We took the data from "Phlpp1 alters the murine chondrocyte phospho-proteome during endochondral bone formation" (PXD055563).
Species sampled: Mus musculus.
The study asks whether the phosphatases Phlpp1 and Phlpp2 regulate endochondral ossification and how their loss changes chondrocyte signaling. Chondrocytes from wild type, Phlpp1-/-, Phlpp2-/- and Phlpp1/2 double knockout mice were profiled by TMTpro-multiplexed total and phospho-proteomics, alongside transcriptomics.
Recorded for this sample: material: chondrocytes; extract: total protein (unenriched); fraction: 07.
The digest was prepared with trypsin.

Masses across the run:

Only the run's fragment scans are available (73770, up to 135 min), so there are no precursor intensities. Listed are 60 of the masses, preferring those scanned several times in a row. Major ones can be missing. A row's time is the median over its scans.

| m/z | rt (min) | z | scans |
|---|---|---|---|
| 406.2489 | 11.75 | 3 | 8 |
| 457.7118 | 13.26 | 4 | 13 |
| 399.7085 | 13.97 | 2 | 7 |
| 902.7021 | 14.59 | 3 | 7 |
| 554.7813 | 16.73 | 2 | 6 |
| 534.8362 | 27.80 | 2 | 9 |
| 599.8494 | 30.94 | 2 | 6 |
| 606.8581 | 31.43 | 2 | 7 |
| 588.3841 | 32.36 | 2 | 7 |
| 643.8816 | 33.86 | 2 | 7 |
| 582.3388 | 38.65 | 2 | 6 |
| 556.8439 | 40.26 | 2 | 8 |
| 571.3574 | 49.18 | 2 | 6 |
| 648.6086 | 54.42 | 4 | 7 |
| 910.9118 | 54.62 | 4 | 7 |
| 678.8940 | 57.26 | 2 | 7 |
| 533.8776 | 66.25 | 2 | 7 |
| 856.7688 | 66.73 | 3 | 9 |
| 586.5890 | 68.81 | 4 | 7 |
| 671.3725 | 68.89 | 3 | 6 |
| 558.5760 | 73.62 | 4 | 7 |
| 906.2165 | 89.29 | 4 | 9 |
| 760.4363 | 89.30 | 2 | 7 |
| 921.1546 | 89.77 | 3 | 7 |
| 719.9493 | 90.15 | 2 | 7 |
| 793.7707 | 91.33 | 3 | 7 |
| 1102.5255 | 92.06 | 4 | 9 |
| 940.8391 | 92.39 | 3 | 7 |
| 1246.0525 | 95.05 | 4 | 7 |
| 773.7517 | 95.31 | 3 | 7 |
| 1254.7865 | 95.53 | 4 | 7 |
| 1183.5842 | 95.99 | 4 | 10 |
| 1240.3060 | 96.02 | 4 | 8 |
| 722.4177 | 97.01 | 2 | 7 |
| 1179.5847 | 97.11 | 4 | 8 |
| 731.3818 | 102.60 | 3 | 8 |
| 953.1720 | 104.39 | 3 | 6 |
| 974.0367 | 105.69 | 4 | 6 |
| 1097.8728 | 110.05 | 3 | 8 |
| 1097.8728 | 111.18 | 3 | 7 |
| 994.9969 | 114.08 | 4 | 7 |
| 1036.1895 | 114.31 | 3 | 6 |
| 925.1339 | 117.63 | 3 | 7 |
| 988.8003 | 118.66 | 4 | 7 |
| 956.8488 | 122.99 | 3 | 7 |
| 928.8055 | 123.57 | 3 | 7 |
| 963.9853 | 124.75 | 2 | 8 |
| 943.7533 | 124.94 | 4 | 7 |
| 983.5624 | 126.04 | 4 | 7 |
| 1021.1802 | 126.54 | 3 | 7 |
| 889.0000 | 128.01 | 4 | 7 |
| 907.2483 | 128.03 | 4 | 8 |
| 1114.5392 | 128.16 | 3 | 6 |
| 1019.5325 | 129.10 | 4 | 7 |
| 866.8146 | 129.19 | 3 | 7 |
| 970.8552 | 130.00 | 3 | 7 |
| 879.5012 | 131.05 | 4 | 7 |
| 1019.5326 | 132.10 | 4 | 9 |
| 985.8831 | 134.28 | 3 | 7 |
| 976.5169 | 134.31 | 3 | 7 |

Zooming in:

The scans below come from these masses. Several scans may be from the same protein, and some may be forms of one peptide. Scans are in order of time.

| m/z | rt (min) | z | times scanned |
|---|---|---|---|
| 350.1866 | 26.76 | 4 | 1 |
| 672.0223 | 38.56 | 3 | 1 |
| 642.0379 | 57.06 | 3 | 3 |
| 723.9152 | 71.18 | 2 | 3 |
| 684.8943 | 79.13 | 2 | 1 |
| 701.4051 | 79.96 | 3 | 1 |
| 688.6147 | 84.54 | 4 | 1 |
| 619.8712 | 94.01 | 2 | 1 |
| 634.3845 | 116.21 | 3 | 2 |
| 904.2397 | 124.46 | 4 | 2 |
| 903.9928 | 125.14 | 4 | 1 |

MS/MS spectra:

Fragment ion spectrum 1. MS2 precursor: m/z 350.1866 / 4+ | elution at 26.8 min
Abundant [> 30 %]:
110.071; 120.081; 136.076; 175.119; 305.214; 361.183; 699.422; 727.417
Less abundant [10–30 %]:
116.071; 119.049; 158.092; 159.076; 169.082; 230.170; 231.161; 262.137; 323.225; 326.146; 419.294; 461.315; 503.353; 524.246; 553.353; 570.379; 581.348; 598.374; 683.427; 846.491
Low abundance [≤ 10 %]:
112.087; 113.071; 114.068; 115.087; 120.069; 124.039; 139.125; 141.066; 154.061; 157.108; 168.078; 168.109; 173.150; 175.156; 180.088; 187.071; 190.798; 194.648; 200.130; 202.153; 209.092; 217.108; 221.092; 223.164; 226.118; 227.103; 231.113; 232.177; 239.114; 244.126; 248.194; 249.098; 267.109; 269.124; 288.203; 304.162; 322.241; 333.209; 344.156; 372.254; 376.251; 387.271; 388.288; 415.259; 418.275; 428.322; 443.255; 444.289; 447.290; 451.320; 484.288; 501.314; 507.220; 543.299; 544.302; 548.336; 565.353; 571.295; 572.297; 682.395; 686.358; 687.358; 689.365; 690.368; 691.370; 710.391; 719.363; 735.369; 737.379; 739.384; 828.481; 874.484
Proposed peptide: [TMTpro]-RHEFYGER
Certainty: 0.99
From: Septin-10 (Septin10, Q8C650)
Peaks accounted for:
- imm. H, 110.071
- imm. R-NH3, 112.087
- imm. F, 120.081
- imm. Y, 136.076
- y1-H2O, 157.108
- y1-NH3, 158.092
- internal GE-CO, 159.076
- y1, 175.119
- internal GE, 187.071
- b2^3, 200.130
- internal YG, 221.092
- b1^2, 231.161
- internal HE-CO, 239.114
- internal HE-H2O, 249.098
- internal HE, 267.109
- y2, 304.162
- cleaved tag, 305.214
- y3-NH3, 344.156
- y3, 361.183
- b1, 461.315
- y4-NH3, 507.220
- y4, 524.246
- a2, 570.379
- b2-NH3, 581.348
- b2, 598.374
- a3, 699.422
- b3-NH3, 710.391
- b3, 727.417
- a4, 846.491
- b4, 874.484

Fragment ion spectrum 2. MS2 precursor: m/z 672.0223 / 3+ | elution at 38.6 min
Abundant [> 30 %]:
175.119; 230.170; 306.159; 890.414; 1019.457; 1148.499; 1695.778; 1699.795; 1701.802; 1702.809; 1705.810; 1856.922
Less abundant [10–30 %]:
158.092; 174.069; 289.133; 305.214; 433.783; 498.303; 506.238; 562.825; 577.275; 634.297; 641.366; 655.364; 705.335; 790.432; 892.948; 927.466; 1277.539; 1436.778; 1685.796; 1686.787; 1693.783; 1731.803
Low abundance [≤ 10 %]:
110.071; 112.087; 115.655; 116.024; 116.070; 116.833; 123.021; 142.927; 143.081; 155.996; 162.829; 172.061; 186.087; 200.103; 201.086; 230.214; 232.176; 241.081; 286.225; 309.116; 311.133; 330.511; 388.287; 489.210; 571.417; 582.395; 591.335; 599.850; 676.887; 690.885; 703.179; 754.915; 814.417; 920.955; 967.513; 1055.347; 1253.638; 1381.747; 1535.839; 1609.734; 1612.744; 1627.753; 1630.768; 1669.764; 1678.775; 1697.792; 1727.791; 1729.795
Proposed peptide: [TMTpro]-K[TMTpro]EEEGQAGAAEMR
Certainty: 0.99
From: CDK5 regulatory subunit-associated protein 3 (Cdk5rap3, Q99LM2)
Peaks accounted for:
- imm. R-NH3, 112.087
- y1-NH3, 158.092
- y1, 175.119
- internal AGA, 200.103
- y2-NH3, 289.133
- cleaved tag, 305.214
- y2, 306.159
- b2^2, 433.783
- y4-NH3, 489.210
- b3^2, 498.303
- y4, 506.238
- b4^2, 562.825
- y5, 577.275
- b5^2, 591.335
- y6, 634.297
- b6^2, 655.364
- b7^2, 690.885
- y7, 705.335
- b9^2, 754.915
- b10^2, 790.432
- y9, 890.414
- y10, 1019.457
- y11, 1148.499
- y12, 1277.539

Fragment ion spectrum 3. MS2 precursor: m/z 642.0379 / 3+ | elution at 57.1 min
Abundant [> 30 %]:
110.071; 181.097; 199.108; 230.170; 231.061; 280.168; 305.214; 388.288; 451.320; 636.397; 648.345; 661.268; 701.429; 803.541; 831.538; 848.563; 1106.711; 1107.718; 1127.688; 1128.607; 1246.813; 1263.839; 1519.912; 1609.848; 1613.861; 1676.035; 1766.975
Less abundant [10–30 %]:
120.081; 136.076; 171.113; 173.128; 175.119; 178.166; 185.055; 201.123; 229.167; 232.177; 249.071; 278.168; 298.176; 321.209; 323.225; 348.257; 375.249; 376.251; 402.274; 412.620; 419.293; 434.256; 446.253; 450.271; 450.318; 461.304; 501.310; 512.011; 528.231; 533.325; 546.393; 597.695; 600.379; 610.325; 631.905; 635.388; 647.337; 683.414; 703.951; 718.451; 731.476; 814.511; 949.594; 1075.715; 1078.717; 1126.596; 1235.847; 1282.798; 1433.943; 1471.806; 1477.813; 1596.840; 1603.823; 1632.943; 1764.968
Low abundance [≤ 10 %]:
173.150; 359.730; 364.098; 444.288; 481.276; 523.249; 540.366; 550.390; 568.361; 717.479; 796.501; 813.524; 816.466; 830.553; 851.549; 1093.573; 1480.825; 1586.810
Proposed peptide: [TMTpro]-RGVTIK[TMTpro]PTVDDD
Certainty: 0.99
From: Eukaryotic translation initiation factor 2 subunit 3, X-linked (Eif2s3x, Q9Z0N1)
Peaks accounted for:
- y2-H2O, 231.061
- y2, 249.071
- cleaved tag, 305.214
- b4^2, 359.730
- y3, 364.098
- b2-NH3, 501.310
- b3-NH3, 600.379
- y6, 661.268
- b4-NH3, 701.429
- b4, 718.451
- b8^2, 731.476
- a5, 803.541
- b5-H2O, 813.524
- b5-NH3, 814.511
- b5, 831.538
- y7, 1093.573
- a6, 1235.847
- b6-NH3, 1246.813
- b6, 1263.839
- b10, 1676.035

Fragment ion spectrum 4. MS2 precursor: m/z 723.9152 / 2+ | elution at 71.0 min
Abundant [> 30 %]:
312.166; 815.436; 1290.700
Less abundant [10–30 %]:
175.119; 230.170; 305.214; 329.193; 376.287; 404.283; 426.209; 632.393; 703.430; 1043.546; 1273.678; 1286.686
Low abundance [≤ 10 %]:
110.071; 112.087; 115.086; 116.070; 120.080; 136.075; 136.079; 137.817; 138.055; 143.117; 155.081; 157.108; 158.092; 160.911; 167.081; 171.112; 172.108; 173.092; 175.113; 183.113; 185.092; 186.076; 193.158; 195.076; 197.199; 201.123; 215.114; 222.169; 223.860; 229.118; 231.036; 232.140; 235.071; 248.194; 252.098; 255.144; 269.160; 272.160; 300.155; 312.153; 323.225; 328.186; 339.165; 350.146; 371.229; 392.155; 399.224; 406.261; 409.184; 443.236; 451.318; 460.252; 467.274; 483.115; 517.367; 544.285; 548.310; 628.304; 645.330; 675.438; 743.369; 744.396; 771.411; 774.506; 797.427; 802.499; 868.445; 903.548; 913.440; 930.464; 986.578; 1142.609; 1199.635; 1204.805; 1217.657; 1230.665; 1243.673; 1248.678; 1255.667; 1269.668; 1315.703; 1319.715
Proposed peptide: [TMTpro]-VLDAVTTNPGR
Certainty: 0.99
From: tRNA (guanine(26)-N(2))-dimethyltransferase (Trmt1, Q3TX08)
Peaks accounted for:
- imm. R-NH3, 112.087
- internal AV-CO, 143.117
- internal PG, 155.081
- y1-H2O, 157.108
- y1-NH3, 158.092
- internal AV, 171.112
- y1, 175.119
- internal VT-H2O, 183.113
- internal VT, 201.123
- y2-NH3, 215.114
- internal LD, 229.118
- y2, 232.140
- internal AVT, 272.160
- internal LDA, 300.155
- cleaved tag, 305.214
- y3-NH3, 312.166
- y3, 329.193
- a1, 376.287
- internal LDAV, 399.224
- b1, 404.283
- y4-NH3, 426.209
- y4, 443.236
- b2, 517.367
- y5, 544.285
- y6-NH3, 628.304
- b3, 632.393
- y6, 645.330
- a4, 675.438
- b4, 703.430
- y7, 744.396
- a5, 774.506
- y8-H2O, 797.427
- b5, 802.499
- y8, 815.436
- b6, 903.548
- y9-NH3, 913.440
- y9, 930.464
- b7-H2O, 986.578
- y10, 1043.546

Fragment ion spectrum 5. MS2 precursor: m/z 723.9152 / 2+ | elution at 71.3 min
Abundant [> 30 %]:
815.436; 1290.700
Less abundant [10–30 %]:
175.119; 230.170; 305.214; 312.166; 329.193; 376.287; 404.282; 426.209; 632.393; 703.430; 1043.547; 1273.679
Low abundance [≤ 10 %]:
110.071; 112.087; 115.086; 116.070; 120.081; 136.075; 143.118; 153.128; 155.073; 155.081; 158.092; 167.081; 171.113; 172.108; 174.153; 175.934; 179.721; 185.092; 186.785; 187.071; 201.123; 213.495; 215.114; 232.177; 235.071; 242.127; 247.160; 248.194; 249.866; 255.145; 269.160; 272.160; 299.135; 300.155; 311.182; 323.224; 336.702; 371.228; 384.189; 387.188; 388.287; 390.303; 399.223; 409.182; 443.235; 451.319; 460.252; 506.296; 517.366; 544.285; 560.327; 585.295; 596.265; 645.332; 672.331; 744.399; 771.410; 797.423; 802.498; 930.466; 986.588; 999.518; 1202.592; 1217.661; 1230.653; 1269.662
Same precursor as scan 4 and at about the same time. The peaks in common include scan 4's y3, y4, y5, y6, y7, y8, y9 and y10.
Proposed peptide: [TMTpro]-VLDAVTTNPGR
Certainty: 0.99
From: tRNA (guanine(26)-N(2))-dimethyltransferase (Trmt1, Q3TX08)
Peaks accounted for:
- imm. R-NH3, 112.087
- internal AV-CO, 143.118
- internal PG, 155.081
- y1-NH3, 158.092
- internal AV, 171.113
- y1, 175.119
- internal DA, 187.071
- internal VT, 201.123
- y2-NH3, 215.114
- internal AVT, 272.160
- internal LDA, 300.155
- cleaved tag, 305.214
- y3-H2O, 311.182
- y3-NH3, 312.166
- y3, 329.193
- a1, 376.287
- internal DAVT, 387.188
- internal LDAV, 399.223
- b1, 404.282
- y4-NH3, 426.209
- y4, 443.235
- b2, 517.366
- y5, 544.285
- b3, 632.393
- y6, 645.332
- b4, 703.430
- y7, 744.399
- y8-H2O, 797.423
- b5, 802.498
- y8, 815.436
- y9, 930.466
- b7-H2O, 986.588
- y10, 1043.547

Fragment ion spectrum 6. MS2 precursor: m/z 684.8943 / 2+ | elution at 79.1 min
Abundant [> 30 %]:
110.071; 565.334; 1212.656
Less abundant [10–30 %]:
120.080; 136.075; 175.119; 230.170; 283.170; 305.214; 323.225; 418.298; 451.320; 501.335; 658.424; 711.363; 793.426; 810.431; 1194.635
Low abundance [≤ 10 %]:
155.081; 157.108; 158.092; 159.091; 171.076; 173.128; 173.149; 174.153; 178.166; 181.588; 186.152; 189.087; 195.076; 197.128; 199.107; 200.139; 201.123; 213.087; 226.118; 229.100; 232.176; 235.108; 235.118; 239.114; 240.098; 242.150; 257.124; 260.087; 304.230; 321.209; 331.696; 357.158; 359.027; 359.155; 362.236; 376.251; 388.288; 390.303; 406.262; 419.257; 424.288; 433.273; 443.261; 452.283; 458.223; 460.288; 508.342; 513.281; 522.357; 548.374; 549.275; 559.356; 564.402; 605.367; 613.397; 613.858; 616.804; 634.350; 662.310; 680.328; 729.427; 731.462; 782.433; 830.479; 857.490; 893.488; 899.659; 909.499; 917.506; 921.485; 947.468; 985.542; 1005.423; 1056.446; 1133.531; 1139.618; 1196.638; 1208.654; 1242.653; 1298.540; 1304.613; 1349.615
Proposed peptide: [TMTpro]-FSGDVVLTAR
Certainty: 0.99
From: Carbonyl reductase [NADPH] 3 (Cbr3, Q8K354)
Peaks accounted for:
- imm. F, 120.080
- y1-H2O, 157.108
- y1-NH3, 158.092
- y1, 175.119
- cleaved tag, 305.214
- a1, 424.288
- y4-NH3, 443.261
- b1, 452.283
- y4, 460.288
- y5, 559.356
- y6, 658.424
- b4, 711.363
- a5, 782.433
- b5, 810.431
- y8, 830.479
- b6, 909.499
- y9, 917.506

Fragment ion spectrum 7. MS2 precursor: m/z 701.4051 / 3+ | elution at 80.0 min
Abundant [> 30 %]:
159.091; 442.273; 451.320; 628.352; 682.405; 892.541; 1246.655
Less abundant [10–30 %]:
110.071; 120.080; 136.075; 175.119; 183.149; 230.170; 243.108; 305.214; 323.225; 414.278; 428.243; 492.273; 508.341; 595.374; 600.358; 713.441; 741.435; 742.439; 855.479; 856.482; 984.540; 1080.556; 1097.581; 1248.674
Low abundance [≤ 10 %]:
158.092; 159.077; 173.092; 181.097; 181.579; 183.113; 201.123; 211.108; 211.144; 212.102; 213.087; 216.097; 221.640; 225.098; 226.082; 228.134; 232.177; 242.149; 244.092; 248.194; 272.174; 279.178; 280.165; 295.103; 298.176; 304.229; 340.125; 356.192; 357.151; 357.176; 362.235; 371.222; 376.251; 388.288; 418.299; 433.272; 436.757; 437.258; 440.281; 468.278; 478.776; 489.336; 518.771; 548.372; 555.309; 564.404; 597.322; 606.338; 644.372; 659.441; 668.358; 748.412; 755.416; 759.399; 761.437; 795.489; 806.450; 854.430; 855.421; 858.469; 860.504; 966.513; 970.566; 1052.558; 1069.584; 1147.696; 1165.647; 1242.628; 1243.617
Proposed peptide: [TMTpro]-HWLNQNLPISSGK[TMTpro]
Certainty: 0.99
From: 3-mercaptopyruvate sulfurtransferase (Mpst, Q99J99)
Peaks accounted for:
- imm. H, 110.071
- imm. W, 159.091
- internal IS-H2O, 183.113
- internal LP-CO, 183.149
- internal IS, 201.123
- internal LP, 211.144
- b1^2, 221.640
- internal LN, 228.134
- internal NQ, 243.108
- internal PIS-H2O, 280.165
- internal PIS, 298.176
- cleaved tag, 305.214
- internal LNQ, 356.192
- internal NQN, 357.151
- b3^2, 371.222
- a1, 414.278
- b4^2, 428.243
- b1, 442.273
- y1, 451.320
- b5^2, 492.273
- y2, 508.341
- y3, 595.374
- b7-NH3^2, 597.322
- a2, 600.358
- b2, 628.352
- y4, 682.405
- a3, 713.441
- b3, 741.435
- y5, 795.489
- b4, 855.479
- y6, 892.541
- b5-NH3, 966.513
- a6, 1069.584
- b6-NH3, 1080.556
- b6, 1097.581

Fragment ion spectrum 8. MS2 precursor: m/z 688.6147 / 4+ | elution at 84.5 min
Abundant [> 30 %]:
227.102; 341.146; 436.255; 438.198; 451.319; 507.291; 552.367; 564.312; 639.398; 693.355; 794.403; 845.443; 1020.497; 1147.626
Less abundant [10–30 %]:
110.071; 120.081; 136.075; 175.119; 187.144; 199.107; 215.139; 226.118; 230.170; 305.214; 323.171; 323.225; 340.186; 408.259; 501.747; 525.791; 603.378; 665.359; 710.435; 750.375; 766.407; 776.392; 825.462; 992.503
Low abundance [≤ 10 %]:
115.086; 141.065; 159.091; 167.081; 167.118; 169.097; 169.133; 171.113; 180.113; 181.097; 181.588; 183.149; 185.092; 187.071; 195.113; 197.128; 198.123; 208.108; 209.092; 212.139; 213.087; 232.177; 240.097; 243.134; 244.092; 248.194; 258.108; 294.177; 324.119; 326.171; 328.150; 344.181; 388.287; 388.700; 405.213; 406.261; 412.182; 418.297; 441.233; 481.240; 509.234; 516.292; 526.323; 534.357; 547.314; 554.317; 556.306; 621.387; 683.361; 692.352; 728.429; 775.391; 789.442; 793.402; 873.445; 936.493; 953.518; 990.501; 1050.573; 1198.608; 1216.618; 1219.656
Proposed peptide: [TMTpro]-MAGETPELTLEQPPQDASTK[TMTpro]
Certainty: 0.99
From: Predicted gene 45808 (Gm45808, A0A1B0GSH8)
Peaks accounted for:
- internal PP-CO, 167.118
- internal TP-CO, 171.113
- internal TP-H2O, 181.097
- internal GE, 187.071
- internal LT-CO, 187.144
- internal PP, 195.113
- internal LT-H2O, 197.128
- internal QP-CO, 198.123
- internal TP, 199.107
- internal PE-H2O, 209.092
- internal LT, 215.139
- internal QP, 226.118
- internal PE, 227.102
- internal EQ-H2O, 240.097
- internal EL, 243.134
- internal QD, 244.092
- internal EQ, 258.108
- cleaved tag, 305.214
- internal QPP, 323.171
- internal ELT-H2O, 326.171
- internal ETP, 328.150
- internal PEL, 340.186
- internal PQD, 341.146
- internal ELT, 344.181
- a1, 408.259
- internal PQDA, 412.182
- b1, 436.255
- internal PPQD, 438.198
- internal TPEL, 441.233
- y1, 451.319
- b2, 507.291
- internal PPQDA, 509.234
- y7^2, 525.791
- y2-H2O, 534.357
- y2, 552.367
- internal PELTL, 554.317
- b3, 564.312
- y3-H2O, 621.387
- y3, 639.398
- a4, 665.359
- internal PELTLE, 683.361
- b4, 693.355
- y4, 710.435
- a5, 766.407
- b5-H2O, 776.392
- b5, 794.403
- y5, 825.462
- b6-H2O, 873.445
- y6-NH3, 936.493
- y6, 953.518
- a7, 992.503
- b7, 1020.497
- y7, 1050.573
- y8, 1147.626
- b9-H2O, 1216.618

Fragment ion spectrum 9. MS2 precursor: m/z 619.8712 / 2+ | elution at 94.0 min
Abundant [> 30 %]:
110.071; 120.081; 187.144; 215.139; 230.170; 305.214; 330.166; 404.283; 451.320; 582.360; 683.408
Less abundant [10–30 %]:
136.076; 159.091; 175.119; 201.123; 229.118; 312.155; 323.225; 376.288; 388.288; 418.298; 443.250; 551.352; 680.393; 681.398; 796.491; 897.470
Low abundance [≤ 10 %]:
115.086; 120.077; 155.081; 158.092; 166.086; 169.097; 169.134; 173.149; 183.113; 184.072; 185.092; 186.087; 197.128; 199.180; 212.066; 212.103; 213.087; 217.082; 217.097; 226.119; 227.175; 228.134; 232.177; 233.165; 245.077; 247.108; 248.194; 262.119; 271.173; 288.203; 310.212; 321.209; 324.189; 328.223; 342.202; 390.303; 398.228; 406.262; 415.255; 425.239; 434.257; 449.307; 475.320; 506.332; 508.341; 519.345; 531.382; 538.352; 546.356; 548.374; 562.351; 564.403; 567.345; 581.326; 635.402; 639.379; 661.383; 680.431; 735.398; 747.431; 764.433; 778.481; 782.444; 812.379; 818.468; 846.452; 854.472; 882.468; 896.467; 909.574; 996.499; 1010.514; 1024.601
Proposed peptide: TLDLLTMK[TMTpro]
Certainty: 0.99
From: Septin-10 (Septin10, Q8C650)
Peaks accounted for:
- a2, 187.144
- b2-H2O, 197.128
- b2, 215.139
- cleaved tag, 305.214
- internal LLT-H2O, 310.212
- b3-H2O, 312.155
- internal LLT, 328.223
- b3, 330.166
- internal LDL, 342.202
- a4, 415.255
- b4-H2O, 425.239
- b4, 443.250
- y1, 451.320
- y2, 582.360
- y3, 683.408
- y4-H2O, 778.481
- y4, 796.491
- y5, 909.574
- y6, 1024.601

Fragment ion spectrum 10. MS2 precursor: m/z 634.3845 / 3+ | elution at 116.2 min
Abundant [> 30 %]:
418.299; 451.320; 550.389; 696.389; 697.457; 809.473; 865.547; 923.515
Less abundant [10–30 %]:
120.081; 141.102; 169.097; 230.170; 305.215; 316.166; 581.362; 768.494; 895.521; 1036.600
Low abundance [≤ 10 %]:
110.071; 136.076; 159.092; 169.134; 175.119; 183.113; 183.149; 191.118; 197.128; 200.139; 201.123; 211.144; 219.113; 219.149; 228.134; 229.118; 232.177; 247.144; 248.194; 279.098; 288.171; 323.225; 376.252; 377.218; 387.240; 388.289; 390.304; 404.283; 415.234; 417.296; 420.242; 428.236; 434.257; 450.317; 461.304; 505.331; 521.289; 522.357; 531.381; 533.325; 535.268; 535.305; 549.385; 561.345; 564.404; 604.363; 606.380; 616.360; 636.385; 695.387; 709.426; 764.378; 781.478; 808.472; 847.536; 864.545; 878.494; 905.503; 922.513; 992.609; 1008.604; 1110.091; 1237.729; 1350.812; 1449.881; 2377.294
Proposed peptide: [TMTpro]-IYDLNIPAFVK[TMTpro]
Certainty: 0.99
From: Cytoplasmic protein NCK2 (Nck2, O55033)
Peaks accounted for:
- imm. F, 120.081
- imm. Y, 136.076
- internal PA-CO, 141.102
- internal PA, 169.097
- internal IP-CO, 183.149
- internal AF-CO, 191.118
- internal LN-CO, 200.139
- internal DL-CO, 201.123
- internal IP, 211.144
- internal AF, 219.113
- internal FV-CO, 219.149
- internal LN, 228.134
- internal DL, 229.118
- internal FV, 247.144
- internal YD, 279.098
- cleaved tag, 305.215
- internal PAF, 316.166
- a1, 390.304
- internal PAFV, 415.234
- b1, 418.299
- y1, 451.320
- y2, 550.389
- b2, 581.362
- b3, 696.389
- y3, 697.457
- y4, 768.494
- a4, 781.478
- b4, 809.473
- y5, 865.547
- a5, 895.521
- b5-H2O, 905.503
- b5, 923.515
- a6, 1008.604
- b6, 1036.600

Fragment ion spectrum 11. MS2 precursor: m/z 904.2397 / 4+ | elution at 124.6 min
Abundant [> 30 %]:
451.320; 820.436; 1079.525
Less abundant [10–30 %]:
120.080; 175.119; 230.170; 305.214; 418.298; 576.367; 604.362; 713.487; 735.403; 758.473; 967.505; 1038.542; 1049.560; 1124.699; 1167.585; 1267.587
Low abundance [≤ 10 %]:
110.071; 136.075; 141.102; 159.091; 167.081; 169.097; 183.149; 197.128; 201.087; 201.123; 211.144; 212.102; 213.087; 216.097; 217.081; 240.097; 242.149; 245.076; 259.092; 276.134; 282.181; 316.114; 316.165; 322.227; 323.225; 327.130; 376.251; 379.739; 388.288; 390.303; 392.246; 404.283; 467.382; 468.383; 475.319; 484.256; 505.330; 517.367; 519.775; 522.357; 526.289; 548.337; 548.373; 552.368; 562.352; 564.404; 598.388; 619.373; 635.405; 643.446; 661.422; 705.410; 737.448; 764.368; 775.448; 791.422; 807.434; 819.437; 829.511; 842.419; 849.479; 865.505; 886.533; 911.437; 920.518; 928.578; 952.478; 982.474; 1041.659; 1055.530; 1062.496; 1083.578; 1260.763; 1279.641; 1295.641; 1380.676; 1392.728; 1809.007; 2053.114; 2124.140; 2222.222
Proposed peptide: [TMTpro]-AVEMSEEADILSVSQFQ[Deamidated]LAPAILQGQTK[TMTpro] selected as M+1
Certainty: 0.35
Not ruled out: [TMTpro]-AVEMSEEADILSVSQ[Deamidated]FQLAPAILQGQTK[TMTpro] selected as M+1 (0.35); [TMTpro]-AVEMSEEADILSVSQFQLAPAILQ[Deamidated]GQTK[TMTpro] selected as M+1 (0.10)
From: CDK5 regulatory subunit-associated protein 3 (Cdk5rap3, Q99LM2), if the peptide is right
Peaks accounted for (top candidate):
- imm. F, 120.080
- cleaved tag, 305.214
- b1, 376.251
- y1, 451.320
- b2, 475.319
- y2, 552.368
- a3, 576.367
- b3, 604.362
- b4, 735.403
- y4, 737.448
- y5, 865.505

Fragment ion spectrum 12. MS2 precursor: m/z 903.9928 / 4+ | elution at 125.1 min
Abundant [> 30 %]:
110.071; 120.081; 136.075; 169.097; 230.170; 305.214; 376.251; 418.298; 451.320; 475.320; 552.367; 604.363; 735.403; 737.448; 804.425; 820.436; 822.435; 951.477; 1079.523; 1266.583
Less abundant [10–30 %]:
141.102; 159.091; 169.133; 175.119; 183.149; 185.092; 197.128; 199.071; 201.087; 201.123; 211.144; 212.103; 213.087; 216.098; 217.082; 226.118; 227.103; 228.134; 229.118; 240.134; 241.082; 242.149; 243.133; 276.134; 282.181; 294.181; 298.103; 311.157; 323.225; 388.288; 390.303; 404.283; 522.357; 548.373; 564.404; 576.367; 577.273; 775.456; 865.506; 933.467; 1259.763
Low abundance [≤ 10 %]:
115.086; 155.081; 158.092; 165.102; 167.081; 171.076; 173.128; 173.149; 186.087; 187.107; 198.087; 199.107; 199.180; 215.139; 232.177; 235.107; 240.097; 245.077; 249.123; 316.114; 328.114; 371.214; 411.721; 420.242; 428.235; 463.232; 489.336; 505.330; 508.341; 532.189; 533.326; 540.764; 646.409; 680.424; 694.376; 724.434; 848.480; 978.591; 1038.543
Proposed peptide: [TMTpro]-AVEMSEEADILSVSQFQLAPAILQGQTK[TMTpro] selected as M+1
Certainty: 0.98
From: CDK5 regulatory subunit-associated protein 3 (Cdk5rap3, Q99LM2)
Peaks accounted for:
- imm. F, 120.081
- internal AP-CO, 141.102
- internal QG-CO, 158.092
- internal AP, 169.097
- internal LS-CO, 173.128
- internal QG, 186.087
- internal SV, 187.107
- internal SQ-H2O, 198.087
- internal SE-H2O, 199.071
- internal EA, 201.087
- internal LS, 201.123
- internal SQ, 216.098
- internal SE, 217.082
- internal VE, 229.118
- internal APA, 240.134
- internal QL, 242.149
- internal QF, 276.134
- internal LAP, 282.181
- internal EAD-H2O, 298.103
- cleaved tag, 305.214
- internal EAD, 316.114
- b1, 376.251
- y1, 451.320
- b2, 475.320
- y2, 552.367
- a3, 576.367
- b3, 604.363
- y3, 680.424
- b4, 735.403
- y4, 737.448
- b5-H2O, 804.425
- b5, 822.435
- y5-NH3, 848.480
- y5, 865.506
- b6-H2O, 933.467
- b6, 951.477
- y6, 978.591
- y9, 1259.763
- b9, 1266.583

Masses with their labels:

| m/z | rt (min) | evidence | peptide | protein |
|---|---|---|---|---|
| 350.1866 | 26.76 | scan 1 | [TMTpro]-RHEFYGER | Septin10 |
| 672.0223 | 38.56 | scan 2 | [TMTpro]-K[TMTpro]EEEGQAGAAEMR | Cdk5rap3 |
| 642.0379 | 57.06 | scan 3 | [TMTpro]-RGVTIK[TMTpro]PTVDDD | Eif2s3x |
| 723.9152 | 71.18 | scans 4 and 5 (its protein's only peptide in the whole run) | [TMTpro]-VLDAVTTNPGR | Trmt1 (rests on one peptide) |
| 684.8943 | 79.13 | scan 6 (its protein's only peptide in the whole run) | [TMTpro]-FSGDVVLTAR | Cbr3 (rests on one peptide) |
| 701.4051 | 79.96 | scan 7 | [TMTpro]-HWLNQNLPISSGK[TMTpro] | Mpst |
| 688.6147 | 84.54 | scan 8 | [TMTpro]-MAGETPELTLEQPPQDASTK[TMTpro] | Predicted gene 45808 (A0A1B0GSH8) |
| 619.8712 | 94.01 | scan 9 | TLDLLTMK[TMTpro] | Septin10 |
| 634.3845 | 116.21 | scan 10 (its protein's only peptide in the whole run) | [TMTpro]-IYDLNIPAFVK[TMTpro] | Nck2 (rests on one peptide) |
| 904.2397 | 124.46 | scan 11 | [TMTpro]-AVEMSEEADILSVSQFQ[Deamidated]LAPAILQGQTK[TMTpro] selected as M+1 (only a guess) | Cdk5rap3, if the peptide is right |
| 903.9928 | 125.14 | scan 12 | [TMTpro]-AVEMSEEADILSVSQFQLAPAILQGQTK[TMTpro] selected as M+1 | Cdk5rap3 |

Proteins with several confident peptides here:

- Scans 1 and 9: 2 peptides of Septin-10 (Septin10, Q8C650). These scans cover residues 161-168 and 325-332 of its 452 residues.
- Scans 2 and 12: 2 peptides of CDK5 regulatory subunit-associated protein 3 (Cdk5rap3, Q99LM2). These scans cover residues 146-158 and 365-392 of its 503 residues. Scan 11 may belong here too.